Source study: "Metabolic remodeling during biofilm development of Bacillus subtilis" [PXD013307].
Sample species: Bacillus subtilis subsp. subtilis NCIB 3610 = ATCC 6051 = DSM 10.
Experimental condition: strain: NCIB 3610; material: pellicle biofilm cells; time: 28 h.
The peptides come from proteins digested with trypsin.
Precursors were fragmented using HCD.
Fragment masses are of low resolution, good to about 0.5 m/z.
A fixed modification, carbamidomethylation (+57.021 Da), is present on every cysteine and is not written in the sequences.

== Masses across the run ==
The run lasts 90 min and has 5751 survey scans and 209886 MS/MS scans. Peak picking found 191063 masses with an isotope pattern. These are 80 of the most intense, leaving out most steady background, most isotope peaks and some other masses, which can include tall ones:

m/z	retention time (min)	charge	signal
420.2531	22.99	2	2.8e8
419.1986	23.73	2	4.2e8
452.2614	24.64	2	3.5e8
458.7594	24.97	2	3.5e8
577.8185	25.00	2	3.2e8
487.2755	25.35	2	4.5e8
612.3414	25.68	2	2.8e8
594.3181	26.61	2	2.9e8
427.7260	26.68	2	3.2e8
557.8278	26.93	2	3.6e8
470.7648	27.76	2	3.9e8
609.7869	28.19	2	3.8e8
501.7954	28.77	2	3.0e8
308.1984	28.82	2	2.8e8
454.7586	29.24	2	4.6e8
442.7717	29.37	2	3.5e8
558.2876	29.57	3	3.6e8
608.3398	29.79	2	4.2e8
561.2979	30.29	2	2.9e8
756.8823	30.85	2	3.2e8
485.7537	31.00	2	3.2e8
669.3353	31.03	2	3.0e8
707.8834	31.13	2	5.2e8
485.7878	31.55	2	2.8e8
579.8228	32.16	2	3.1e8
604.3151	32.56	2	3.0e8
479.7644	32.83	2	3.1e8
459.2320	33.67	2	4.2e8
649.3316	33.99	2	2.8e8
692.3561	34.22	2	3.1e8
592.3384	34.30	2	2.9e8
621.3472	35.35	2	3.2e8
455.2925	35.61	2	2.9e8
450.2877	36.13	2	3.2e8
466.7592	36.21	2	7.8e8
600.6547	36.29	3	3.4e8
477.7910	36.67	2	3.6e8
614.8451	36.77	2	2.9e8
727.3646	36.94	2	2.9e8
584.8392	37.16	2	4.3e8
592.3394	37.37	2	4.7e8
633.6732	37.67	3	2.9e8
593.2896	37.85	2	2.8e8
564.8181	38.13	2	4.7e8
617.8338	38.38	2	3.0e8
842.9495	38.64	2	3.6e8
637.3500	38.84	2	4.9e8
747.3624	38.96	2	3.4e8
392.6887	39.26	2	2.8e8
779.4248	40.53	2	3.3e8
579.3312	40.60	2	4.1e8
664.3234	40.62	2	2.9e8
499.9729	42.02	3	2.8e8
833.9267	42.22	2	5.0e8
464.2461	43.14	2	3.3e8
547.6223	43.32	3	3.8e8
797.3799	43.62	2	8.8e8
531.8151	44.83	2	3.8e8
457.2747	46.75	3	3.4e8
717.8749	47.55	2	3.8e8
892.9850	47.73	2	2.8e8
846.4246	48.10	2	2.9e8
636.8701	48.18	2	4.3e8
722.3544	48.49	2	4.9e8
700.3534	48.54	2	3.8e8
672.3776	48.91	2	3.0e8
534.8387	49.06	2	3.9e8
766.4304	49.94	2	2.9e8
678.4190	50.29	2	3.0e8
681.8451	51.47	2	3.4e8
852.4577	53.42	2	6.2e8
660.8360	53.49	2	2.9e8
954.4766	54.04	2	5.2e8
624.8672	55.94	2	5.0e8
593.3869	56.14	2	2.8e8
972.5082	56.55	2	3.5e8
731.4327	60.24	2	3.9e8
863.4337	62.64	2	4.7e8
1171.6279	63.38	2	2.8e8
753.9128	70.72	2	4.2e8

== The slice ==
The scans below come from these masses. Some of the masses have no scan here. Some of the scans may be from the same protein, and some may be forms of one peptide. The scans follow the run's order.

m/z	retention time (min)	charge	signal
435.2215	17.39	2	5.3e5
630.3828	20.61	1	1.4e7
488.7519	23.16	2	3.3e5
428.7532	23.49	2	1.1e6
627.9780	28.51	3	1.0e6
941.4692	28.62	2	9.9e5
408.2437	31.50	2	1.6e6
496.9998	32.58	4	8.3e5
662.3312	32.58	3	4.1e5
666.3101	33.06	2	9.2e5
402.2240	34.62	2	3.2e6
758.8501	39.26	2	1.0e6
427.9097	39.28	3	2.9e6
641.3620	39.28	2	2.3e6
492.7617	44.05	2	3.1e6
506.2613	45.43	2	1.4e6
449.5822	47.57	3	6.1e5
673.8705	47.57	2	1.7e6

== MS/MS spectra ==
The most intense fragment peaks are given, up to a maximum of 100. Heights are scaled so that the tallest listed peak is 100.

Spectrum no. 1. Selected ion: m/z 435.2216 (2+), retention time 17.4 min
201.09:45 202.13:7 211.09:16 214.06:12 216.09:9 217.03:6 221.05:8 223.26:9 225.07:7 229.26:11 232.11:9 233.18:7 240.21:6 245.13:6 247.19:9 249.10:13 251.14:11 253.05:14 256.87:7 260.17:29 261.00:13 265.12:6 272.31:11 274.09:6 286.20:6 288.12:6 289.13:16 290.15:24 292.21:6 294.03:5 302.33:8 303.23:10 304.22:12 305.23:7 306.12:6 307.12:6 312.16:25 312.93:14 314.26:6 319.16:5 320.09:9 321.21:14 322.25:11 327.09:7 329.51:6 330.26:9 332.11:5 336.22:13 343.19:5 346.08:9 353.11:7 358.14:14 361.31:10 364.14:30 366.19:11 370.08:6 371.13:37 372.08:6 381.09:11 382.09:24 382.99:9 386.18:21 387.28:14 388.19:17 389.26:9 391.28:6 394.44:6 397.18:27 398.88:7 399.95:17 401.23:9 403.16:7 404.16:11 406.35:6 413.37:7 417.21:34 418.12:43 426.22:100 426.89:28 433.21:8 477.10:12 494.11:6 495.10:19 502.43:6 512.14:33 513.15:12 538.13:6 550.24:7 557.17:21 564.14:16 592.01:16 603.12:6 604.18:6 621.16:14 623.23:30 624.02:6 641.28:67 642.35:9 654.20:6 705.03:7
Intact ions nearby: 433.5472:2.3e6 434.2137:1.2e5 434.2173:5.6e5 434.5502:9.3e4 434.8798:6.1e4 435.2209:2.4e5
Shortlist: {"EVEDHLK": "95%"}
Fragment matches: 201.09 is a2+; 211.09 is b2-H2O+; 229.26 is b2+; 260.17 is y2+; 330.26 is a3+; 358.14 is b3+; 371.13 is y6++; 397.18 is y3+; 426.22 is parent-H2O++; 512.14 is y4+; 513.15 is y4+ iso1; 641.28 is y5+; 642.35 is y5+ iso1

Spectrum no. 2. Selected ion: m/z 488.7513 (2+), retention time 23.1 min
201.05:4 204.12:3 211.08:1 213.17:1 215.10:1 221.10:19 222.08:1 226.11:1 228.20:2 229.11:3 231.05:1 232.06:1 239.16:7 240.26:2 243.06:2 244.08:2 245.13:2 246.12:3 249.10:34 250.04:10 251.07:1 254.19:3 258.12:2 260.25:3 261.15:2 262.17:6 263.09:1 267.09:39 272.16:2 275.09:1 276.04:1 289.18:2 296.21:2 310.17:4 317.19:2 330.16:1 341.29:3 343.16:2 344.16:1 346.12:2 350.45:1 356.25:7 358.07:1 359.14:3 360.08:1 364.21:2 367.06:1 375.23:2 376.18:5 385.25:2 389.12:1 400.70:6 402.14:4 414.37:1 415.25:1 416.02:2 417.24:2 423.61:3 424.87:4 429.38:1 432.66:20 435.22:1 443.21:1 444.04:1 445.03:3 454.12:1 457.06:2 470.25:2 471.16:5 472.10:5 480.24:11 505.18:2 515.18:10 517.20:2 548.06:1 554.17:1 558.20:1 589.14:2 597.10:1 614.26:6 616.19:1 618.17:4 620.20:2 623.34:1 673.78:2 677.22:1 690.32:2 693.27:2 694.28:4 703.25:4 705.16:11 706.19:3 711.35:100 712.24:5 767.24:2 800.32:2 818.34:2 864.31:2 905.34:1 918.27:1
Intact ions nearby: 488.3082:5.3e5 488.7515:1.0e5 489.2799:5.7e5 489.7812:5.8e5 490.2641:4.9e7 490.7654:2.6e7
Shortlist: {"ASISIENDK": "90%"}
Fragment matches: 262.17 is y2+; 272.16 is b3+; 376.18 is y3+; 472.10 is b5+; 618.17 is y5+; 705.16 is y6+; 706.19 is y6+ iso1; 818.34 is y7+

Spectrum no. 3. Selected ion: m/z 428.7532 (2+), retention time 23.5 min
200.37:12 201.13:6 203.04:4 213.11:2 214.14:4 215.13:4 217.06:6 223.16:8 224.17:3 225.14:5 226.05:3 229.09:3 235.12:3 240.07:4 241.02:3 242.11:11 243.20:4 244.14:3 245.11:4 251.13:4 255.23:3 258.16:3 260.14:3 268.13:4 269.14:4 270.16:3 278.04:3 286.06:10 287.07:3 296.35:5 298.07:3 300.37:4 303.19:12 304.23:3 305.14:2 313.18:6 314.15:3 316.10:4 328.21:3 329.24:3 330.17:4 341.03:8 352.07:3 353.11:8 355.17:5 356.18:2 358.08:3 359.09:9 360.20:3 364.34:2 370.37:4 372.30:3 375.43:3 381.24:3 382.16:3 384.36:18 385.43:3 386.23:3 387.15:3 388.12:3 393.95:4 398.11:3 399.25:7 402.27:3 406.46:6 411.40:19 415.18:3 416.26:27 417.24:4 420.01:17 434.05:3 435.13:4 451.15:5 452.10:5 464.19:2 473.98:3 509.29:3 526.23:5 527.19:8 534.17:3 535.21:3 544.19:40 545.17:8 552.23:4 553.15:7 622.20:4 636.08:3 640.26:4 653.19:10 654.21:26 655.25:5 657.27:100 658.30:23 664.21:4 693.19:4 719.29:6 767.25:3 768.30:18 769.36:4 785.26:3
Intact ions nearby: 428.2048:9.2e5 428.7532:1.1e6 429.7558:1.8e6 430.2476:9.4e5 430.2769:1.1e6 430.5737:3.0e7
Shortlist: {"AQLQLQR": "70%", "AQLQIQR": "30%"}
Fragment matches for the first candidate: 286.06 is y2-NH3+; 303.19 is y2+; 313.18 is b3+; 416.26 is y3+; 417.24 is y3+ iso1; 420.01 is parent-H2O++; 544.19 is y4+; 545.17 is y4+ iso1; 657.27 is y5+; 658.30 is y5+ iso1

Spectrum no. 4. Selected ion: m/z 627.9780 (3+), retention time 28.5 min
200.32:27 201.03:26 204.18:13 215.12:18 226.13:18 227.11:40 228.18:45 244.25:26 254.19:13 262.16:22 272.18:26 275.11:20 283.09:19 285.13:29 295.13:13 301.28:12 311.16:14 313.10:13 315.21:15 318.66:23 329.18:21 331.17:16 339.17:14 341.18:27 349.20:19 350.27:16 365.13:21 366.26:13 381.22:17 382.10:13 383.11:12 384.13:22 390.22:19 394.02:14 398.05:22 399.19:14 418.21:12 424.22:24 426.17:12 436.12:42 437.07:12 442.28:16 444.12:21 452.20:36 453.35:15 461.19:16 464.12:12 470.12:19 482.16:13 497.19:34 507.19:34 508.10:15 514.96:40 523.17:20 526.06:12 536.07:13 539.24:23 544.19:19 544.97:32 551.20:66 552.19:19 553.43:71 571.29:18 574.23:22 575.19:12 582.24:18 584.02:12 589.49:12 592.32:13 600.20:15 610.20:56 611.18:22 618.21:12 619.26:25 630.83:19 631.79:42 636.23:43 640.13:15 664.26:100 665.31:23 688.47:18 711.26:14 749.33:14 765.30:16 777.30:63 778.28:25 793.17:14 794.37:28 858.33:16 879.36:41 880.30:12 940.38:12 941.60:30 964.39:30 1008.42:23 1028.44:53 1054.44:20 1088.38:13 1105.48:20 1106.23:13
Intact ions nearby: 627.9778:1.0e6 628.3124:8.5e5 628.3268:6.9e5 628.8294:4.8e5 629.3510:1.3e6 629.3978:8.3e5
Shortlist: {"SVQHVLLPENEEASSDK": "99%"}
Fragment matches: 262.16 is y2+; 349.20 is y3+; 436.12 is y4+; 437.07 is y4+ iso1; 452.20 is b4+; 507.19 is y5+; 508.10 is y5+ iso1; 551.20 is b5+; 552.19 is b5+ iso1; 553.43 is y10++; 610.20 is y11++; 618.21 is y6-H2O+; 636.23 is y6+; 664.26 is b6+; 665.31 is b6+ iso1; 688.47 is b12++; 765.30 is y7+; 777.30 is b7+; 778.28 is b7+ iso1; 879.36 is y8+; 880.30 is y8+ iso1; 1008.42 is y9+; 1105.48 is y10+

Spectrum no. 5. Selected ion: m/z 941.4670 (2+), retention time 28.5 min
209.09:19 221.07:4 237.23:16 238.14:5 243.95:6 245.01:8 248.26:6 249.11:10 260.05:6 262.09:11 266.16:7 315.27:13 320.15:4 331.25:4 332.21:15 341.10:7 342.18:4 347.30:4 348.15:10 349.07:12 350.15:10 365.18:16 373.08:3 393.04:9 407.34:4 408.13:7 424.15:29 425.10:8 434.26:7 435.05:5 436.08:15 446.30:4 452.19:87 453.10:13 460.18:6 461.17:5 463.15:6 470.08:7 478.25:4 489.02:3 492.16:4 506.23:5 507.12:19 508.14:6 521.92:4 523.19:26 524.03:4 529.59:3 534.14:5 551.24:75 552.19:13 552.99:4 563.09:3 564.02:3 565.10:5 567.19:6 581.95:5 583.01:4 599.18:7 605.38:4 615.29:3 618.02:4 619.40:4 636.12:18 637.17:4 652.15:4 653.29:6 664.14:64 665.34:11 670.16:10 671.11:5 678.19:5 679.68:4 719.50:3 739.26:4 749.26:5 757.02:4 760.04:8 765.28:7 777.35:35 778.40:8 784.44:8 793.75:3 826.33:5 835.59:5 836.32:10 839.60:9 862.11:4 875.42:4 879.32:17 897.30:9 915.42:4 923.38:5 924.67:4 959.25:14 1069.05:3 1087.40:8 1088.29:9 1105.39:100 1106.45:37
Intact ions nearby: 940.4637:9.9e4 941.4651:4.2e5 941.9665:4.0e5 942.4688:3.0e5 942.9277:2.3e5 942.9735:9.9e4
Same neutral mass as scan 4, in a different charge state and at about the same time. Shared peaks include scan 4's y2+, y3+, y4+, y5+, y6+, y7+, y8+ and y10+.
Shortlist: {"SVQHVLLPENEEASSDK": "99%"}
Fragment matches: 245.01 is y2-NH3+; 262.09 is y2+; 349.07 is y3+; 424.15 is a4+; 436.08 is y4+; 452.19 is b4+; 453.10 is b4+ iso1; 507.12 is y5+; 508.14 is y5+ iso1; 523.19 is a5+; 534.14 is b5-NH3+; 551.24 is b5+; 552.19 is b5+ iso1; 636.12 is y6+; 637.17 is y6+ iso1; 664.14 is b6+; 765.28 is y7+; 777.35 is b7+; 778.40 is b7+ iso1; 784.44 is y14++; 879.32 is y8+; 1087.40 is y10-H2O+; 1105.39 is y10+; 1106.45 is y10+ iso1

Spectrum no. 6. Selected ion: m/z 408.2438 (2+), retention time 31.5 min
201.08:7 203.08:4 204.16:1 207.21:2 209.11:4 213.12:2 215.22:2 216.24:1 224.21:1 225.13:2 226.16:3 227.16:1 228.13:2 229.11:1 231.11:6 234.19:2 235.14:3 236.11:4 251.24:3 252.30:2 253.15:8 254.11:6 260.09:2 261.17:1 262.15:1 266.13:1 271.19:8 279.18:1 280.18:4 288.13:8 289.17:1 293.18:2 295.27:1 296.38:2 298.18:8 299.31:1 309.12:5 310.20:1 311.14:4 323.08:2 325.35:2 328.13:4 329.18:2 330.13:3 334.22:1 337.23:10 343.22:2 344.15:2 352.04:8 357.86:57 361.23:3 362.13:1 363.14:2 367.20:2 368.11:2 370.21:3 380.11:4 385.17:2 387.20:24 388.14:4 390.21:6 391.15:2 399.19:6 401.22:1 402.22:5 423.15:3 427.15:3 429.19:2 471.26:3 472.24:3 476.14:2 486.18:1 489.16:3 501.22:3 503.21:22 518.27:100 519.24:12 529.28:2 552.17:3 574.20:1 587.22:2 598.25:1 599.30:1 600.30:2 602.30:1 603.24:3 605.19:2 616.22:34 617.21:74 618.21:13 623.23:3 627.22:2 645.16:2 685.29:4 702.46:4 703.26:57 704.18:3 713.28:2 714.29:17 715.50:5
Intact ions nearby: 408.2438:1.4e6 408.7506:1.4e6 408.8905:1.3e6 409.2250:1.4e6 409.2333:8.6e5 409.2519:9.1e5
Shortlist: {"TPVMVIR": "90%"}
Fragment matches: 271.19 is y2-NH3+; 280.18 is b3-H2O+; 288.13 is y2+; 298.18 is b3+; 357.86 is y6++; 370.21 is y3-NH3+; 387.20 is y3+; 388.14 is y3+ iso1; 501.22 is y4-NH3+; 518.27 is y4+; 519.24 is y4+ iso1; 617.21 is y5+; 618.21 is y5+ iso1; 714.29 is y6+

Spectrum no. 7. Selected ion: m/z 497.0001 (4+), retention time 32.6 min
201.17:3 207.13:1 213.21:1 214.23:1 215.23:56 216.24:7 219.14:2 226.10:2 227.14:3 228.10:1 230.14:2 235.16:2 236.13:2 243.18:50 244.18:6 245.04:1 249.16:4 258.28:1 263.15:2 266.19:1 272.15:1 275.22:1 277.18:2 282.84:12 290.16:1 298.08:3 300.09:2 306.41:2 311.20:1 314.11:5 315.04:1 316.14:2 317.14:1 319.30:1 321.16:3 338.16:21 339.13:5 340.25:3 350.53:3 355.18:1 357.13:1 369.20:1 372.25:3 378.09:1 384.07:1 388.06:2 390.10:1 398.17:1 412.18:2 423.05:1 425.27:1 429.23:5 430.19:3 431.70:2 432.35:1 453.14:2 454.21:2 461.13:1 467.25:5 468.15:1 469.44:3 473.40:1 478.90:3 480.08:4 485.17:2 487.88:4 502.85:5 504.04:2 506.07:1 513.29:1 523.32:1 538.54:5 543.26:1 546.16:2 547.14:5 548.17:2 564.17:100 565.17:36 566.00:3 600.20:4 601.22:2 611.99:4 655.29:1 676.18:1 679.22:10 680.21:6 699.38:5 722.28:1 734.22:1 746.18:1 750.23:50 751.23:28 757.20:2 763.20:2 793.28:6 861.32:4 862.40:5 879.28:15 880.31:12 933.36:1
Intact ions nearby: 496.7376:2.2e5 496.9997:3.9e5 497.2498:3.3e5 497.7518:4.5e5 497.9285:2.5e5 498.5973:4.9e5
Shortlist: {"YLNDQEFAAAYVSTHKK": "90%"}
Fragment matches: 249.16 is a2+; 467.25 is y8++; 502.85 is y9++; 600.20 is y5+; 601.22 is y5+ iso1; 611.99 is y11++; 699.38 is y6+; 862.40 is y7+

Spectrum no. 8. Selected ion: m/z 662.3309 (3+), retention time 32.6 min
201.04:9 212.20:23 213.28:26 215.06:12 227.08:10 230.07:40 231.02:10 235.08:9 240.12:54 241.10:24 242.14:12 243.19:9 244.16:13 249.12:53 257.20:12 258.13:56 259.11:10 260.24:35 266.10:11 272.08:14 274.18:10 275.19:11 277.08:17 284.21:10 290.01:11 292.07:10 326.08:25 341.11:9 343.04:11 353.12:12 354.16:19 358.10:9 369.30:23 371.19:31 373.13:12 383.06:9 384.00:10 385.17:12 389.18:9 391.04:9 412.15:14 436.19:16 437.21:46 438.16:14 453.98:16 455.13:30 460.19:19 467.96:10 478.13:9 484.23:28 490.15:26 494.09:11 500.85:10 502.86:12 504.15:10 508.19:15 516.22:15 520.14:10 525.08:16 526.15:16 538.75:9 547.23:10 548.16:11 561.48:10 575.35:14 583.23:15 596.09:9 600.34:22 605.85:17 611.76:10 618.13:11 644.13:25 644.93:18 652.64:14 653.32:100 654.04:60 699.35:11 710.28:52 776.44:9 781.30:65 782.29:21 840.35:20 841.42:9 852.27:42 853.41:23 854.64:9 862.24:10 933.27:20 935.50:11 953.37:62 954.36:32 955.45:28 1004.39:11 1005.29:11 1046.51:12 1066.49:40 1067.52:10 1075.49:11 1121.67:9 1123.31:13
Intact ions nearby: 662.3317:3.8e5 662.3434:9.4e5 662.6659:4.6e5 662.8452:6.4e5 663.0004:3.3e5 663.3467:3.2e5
The same neutral mass as scan 7, in a different charge state and at about the same time. Recurring here: scan 7's y5+, y6+, y9++ and y11++.
Shortlist: {"YLNDQEFAAAYVSTHKK": "90%"}
Fragment matches: 249.12 is a2+; 257.20 is y2-H2O+ or y4++; 275.19 is y2+; 277.08 is b2+; 412.15 is y3+; 502.86 is y9++; 600.34 is y5+; 611.76 is y11++; 699.35 is y6+; 1075.49 is y10+

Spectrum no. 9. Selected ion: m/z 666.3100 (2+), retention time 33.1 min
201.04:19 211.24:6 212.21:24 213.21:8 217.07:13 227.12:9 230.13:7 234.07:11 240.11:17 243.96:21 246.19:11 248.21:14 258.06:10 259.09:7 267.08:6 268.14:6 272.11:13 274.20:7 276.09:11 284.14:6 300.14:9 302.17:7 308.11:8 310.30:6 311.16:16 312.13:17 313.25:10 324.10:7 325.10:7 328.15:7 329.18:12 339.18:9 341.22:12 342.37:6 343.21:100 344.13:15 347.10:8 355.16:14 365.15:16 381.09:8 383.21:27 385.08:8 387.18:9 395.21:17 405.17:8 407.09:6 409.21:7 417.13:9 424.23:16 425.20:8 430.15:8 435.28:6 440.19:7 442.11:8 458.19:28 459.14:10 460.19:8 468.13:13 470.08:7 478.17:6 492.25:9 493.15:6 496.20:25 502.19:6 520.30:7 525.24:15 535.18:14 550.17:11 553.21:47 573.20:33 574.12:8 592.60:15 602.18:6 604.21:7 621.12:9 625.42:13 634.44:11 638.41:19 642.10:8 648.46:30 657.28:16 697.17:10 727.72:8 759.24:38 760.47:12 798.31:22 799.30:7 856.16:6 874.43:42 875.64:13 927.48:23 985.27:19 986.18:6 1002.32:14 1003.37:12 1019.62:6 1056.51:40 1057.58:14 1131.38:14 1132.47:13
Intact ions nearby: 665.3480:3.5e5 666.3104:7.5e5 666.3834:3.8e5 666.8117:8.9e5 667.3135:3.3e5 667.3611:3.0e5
Shortlist: {"ISEQDWDDPVK": "99%"}
Fragment matches: 201.04 is b2+; 246.19 is y2+; 302.17 is a3+; 312.13 is b3-H2O+; 343.21 is y3+; 430.15 is a4+; 458.19 is b4+ or y4+; 573.20 is y5+; 574.12 is y5+ iso1; 657.28 is parent-H2O++; 759.24 is y6+ or b6+; 874.43 is y7+; 1002.32 is y8+; 1131.38 is y9+

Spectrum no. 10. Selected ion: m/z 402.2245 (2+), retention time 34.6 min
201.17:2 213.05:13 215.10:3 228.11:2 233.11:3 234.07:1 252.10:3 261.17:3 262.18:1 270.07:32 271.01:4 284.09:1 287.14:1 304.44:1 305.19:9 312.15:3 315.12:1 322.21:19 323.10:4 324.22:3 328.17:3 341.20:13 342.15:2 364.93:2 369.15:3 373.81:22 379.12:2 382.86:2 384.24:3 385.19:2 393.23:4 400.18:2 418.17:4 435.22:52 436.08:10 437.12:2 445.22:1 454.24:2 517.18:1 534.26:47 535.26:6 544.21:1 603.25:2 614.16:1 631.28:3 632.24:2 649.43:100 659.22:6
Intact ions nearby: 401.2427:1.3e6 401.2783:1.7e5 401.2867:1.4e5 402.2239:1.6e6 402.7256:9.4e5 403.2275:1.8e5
Shortlist: {"GPDVLFR": "99%"}
Fragment matches: 252.10 is b3-H2O+; 270.07 is b3+; 305.19 is y2-NH3+; 322.21 is y2+; 341.20 is a4+; 369.15 is b4+; 373.81 is y6++; 393.23 is parent-H2O++; 418.17 is y3-NH3+; 435.22 is y3+; 436.08 is y3+ iso1; 534.26 is y4+; 535.26 is y4+ iso1; 631.28 is y5-H2O+; 649.43 is y5+

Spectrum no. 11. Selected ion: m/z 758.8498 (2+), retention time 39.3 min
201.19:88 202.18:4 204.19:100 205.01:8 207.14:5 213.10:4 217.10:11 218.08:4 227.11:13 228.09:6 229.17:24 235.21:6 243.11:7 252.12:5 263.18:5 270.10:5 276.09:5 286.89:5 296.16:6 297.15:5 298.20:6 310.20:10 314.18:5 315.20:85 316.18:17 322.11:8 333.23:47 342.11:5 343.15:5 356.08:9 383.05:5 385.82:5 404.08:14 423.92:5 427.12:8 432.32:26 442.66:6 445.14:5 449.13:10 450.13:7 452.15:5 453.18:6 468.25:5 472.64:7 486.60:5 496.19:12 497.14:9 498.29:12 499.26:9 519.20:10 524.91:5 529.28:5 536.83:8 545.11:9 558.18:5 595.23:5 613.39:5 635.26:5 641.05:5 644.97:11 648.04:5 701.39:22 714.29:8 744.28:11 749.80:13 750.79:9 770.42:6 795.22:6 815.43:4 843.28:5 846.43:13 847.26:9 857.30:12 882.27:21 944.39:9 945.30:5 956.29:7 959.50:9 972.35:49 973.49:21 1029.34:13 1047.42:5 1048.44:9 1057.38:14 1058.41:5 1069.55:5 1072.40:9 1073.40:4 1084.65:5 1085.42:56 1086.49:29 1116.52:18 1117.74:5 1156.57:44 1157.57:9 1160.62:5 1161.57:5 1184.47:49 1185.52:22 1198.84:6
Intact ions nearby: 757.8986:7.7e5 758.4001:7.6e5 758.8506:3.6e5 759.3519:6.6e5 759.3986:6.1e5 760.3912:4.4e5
Shortlist: {"EALSSFSFEDQTR": "99%"}
Fragment matches: 276.09 is y2+; 296.16 is b3-H2O+; 314.18 is b3+; 383.05 is b4-H2O+; 404.08 is y3+; 519.20 is y4+; 635.26 is b6+; 749.80 is parent-H2O++; 795.22 is y6+; 882.27 is y7+; 1029.34 is y8+; 1085.42 is a10+; 1116.52 is y9+

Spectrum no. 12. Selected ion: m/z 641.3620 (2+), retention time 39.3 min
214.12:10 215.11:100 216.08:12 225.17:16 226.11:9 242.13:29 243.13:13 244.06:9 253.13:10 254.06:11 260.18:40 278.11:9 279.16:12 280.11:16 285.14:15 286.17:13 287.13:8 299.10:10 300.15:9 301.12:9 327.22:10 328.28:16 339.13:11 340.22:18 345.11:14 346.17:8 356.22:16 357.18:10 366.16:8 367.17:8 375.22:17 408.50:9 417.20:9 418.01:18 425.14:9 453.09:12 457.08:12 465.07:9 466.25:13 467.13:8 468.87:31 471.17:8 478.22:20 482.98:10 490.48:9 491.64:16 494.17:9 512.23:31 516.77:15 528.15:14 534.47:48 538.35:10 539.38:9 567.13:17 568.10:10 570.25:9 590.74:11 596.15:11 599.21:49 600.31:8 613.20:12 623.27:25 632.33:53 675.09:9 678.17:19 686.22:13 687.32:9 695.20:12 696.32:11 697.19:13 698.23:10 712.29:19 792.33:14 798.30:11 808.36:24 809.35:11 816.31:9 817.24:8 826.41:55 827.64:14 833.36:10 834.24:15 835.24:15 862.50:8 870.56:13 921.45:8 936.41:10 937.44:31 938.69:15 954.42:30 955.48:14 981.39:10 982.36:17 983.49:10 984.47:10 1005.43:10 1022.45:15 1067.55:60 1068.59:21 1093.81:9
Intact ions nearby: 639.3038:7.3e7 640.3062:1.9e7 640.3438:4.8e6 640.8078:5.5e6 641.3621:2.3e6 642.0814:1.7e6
Shortlist: {"TLLQNISHDLK": "99%"}
Fragment matches: 215.11 is b2+; 242.13 is y2-H2O+; 260.18 is y2+; 328.28 is b3+; 375.22 is y3+; 468.87 is y8-H2O++; 512.23 is y4+; 534.47 is y9++; 570.25 is b5+; 599.21 is y5+; 600.31 is y5+ iso1; 632.33 is parent-H2O++; 712.29 is y6+; 808.36 is y7-H2O+; 826.41 is y7+; 936.41 is y8-H2O+; 937.44 is y8-NH3+; 954.42 is y8+; 955.48 is y8+ iso1; 1005.43 is b9-NH3+; 1022.45 is b9+; 1067.55 is y9+; 1068.59 is y9+ iso1

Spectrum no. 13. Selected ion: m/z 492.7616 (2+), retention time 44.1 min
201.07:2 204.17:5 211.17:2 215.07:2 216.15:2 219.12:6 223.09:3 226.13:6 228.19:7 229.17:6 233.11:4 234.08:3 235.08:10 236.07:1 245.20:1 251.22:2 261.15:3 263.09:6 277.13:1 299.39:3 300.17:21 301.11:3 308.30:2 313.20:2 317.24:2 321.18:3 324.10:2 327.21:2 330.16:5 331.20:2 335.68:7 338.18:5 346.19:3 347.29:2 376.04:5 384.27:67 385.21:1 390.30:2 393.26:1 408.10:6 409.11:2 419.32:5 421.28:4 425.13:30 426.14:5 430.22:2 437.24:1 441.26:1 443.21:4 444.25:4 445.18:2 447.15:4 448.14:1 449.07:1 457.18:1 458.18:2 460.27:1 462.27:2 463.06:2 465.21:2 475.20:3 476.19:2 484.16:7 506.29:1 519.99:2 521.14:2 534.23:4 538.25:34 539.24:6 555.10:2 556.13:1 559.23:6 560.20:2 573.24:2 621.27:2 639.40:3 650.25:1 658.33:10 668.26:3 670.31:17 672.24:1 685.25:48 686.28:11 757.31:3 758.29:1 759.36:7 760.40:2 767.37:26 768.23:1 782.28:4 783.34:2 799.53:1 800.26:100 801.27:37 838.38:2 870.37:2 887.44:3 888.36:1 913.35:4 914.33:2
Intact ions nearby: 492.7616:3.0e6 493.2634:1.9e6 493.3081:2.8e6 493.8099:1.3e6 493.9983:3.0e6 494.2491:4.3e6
Shortlist: {"ALDFLSYR": "99%"}
Fragment matches: 300.17 is b3+; 321.18 is y2-NH3+; 338.18 is y2+; 408.10 is y3-NH3+; 409.11 is y3-NH3+ iso1; 425.13 is y3+; 426.14 is y3+ iso1; 447.15 is b4+; 448.14 is b4+ iso1; 538.25 is y4+; 539.24 is y4+ iso1; 668.26 is y5-NH3+; 685.25 is y5+; 686.28 is y5+ iso1; 800.26 is y6+; 801.27 is y6+ iso1; 913.35 is y7+; 914.33 is y7+ iso1

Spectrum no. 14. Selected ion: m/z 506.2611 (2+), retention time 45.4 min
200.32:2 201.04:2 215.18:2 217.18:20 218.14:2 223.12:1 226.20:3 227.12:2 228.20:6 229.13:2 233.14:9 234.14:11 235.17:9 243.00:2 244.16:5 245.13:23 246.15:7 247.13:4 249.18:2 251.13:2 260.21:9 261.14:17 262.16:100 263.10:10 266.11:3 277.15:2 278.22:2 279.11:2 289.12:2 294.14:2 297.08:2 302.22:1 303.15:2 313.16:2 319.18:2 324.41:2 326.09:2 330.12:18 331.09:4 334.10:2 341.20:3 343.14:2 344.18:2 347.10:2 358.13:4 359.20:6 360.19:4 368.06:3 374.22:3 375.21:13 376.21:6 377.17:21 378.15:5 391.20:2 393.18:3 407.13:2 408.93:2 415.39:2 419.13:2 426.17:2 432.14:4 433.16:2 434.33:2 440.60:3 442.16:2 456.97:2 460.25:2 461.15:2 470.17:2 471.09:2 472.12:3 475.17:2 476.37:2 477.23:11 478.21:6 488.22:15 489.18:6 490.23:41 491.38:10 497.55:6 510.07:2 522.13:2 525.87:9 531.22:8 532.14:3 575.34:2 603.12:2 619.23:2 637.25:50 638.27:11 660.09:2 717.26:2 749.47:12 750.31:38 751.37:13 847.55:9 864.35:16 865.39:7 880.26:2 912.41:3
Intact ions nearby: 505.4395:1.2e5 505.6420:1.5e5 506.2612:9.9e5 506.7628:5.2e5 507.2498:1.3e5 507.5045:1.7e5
Shortlist: {"FNIFLDDK": "99%"}
Fragment matches: 234.14 is a2+; 245.13 is y2-NH3+ or b2-NH3+; 262.16 is y2+; 358.13 is b3-NH3+; 359.20 is y3-H2O+; 375.21 is b3+; 377.17 is y3+; 378.15 is y3+ iso1; 490.23 is y4+; 491.38 is y4+ iso1; 619.23 is y5-H2O+; 637.25 is y5+; 638.27 is y5+ iso1; 750.31 is y6+; 751.37 is y6+ iso1; 864.35 is y7+; 865.39 is b7+

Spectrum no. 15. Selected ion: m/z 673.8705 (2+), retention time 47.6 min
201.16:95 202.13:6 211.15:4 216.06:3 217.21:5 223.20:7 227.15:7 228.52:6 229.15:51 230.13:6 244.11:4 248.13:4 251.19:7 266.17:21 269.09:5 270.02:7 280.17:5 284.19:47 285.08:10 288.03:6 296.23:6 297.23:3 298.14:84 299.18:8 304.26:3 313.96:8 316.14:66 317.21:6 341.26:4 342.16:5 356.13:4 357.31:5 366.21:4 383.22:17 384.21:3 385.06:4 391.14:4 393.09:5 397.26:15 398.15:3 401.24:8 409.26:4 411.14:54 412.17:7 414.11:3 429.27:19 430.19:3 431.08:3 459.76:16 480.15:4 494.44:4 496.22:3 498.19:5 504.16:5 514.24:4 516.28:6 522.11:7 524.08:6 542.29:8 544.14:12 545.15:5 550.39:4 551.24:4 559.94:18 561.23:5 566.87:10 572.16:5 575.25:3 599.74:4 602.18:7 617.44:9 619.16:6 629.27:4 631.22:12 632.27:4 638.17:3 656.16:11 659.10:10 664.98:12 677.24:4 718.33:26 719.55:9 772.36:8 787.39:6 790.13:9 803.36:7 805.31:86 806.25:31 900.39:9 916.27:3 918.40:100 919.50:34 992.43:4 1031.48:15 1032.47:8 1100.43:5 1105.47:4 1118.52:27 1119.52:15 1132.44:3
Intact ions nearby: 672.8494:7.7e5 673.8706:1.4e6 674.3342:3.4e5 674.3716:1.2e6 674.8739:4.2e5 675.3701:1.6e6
Shortlist: {"DLSILSSSFIHK": "99%"}
Fragment matches: 201.16 is a2+; 211.15 is b2-H2O+; 229.15 is b2+; 266.17 is y2-H2O+; 284.19 is y2+; 288.03 is a3+; 298.14 is b3-H2O+; 316.14 is b3+; 397.26 is y3+; 398.15 is y3+ iso1; 401.24 is a4+; 411.14 is b4-H2O+; 412.17 is b4-H2O+ iso1; 429.27 is b4+; 430.19 is b4+ iso1; 459.76 is y8++; 514.24 is a5+; 542.29 is b5+; 544.14 is y4+; 545.15 is y4+ iso1; 559.94 is y10++; 629.27 is b6+; 631.22 is y5+; 632.27 is y5+ iso1; 664.98 is parent-H2O++; 718.33 is y6+; 787.39 is y7-H2O+; 803.36 is b8+; 805.31 is y7+; 806.25 is y7+ iso1; 900.39 is y8-H2O+; 918.40 is y8+; 919.50 is y8+ iso1; 1031.48 is y9+; 1032.47 is y9+ iso1; 1118.52 is y10+; 1119.52 is y10+ iso1

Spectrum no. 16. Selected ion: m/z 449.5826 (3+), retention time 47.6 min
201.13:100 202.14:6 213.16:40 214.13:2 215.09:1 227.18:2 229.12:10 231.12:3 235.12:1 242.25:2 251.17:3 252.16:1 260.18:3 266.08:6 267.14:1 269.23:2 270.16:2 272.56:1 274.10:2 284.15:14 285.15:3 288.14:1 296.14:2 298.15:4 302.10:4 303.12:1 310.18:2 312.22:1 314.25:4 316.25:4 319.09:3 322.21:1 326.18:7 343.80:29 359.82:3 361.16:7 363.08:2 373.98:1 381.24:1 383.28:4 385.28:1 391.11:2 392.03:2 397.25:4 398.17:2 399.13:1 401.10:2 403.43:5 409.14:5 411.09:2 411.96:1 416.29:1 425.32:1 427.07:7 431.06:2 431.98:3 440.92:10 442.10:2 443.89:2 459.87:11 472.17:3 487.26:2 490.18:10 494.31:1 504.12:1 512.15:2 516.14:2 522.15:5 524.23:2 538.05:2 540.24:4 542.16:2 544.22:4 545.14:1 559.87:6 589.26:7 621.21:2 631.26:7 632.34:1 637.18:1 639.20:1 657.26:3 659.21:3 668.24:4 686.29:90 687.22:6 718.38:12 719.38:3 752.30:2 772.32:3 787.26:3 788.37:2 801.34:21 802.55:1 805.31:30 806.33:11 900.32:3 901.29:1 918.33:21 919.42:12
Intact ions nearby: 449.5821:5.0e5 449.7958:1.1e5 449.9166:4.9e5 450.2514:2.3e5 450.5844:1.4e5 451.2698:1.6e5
Same neutral mass as scan 15, in a different charge state and at about the same time. Shared peaks include that scan's y3+, y4+, y5+, y6+, y7+, y8+, y8++ and y10++.
Shortlist: {"DLSILSSSFIHK": "99%"}
Fragment matches: 201.13 is a2+; 229.12 is b2+; 284.15 is y2+; 298.15 is b3-H2O+; 359.82 is y6++; 397.25 is y3+; 459.87 is y8++; 544.22 is y4+; 545.14 is y4+ iso1; 559.87 is y10++; 631.26 is y5+; 632.34 is y5+ iso1; 718.38 is y6+; 719.38 is y6+ iso1; 805.31 is y7+; 806.33 is y7+ iso1; 918.33 is y8+; 919.42 is y8+ iso1

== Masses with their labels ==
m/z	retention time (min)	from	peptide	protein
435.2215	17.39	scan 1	EVEDHLK	recX
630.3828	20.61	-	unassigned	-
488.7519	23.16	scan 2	ASISIENDK	cssS
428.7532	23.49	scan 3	AQLQLQR (I or L uncertain)	recX
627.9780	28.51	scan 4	SVQHVLLPENEEASSDK	cssS
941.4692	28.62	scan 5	SVQHVLLPENEEASSDK	cssS
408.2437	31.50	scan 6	TPVMVIR	cssS
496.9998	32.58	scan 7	YLNDQEFAAAYVSTHKK	recX
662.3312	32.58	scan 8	YLNDQEFAAAYVSTHKK	recX
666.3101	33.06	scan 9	ISEQDWDDPVK	cssS
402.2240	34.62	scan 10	GPDVLFR	recX
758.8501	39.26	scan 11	EALSSFSFEDQTR	recX
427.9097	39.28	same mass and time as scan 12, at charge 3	TLLQNISHDLK	cssS
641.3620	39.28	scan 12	TLLQNISHDLK	cssS
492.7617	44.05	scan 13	ALDFLSYR	recX
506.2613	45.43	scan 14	FNIFLDDK	recX
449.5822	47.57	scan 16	DLSILSSSFIHK	cssS
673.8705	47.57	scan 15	DLSILSSSFIHK	cssS

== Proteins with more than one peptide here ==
- Scans 1, 3, 7, 8, 10, 11, 13 and 14: 7 peptides of Regulatory protein RecX (recX, O31575). These scans cover residues 17-24, 66-73, 79-85, 106-122, 127-133, 147-159 and 184-190 of its 264 residues.
- Scans 2, 4, 5, 6, 9, 12, 15 and 16: 6 peptides of Sensor histidine kinase CssS (cssS, O32193). These scans cover residues 78-106, 203-213, 243-260 and 432-440 of its 451 residues.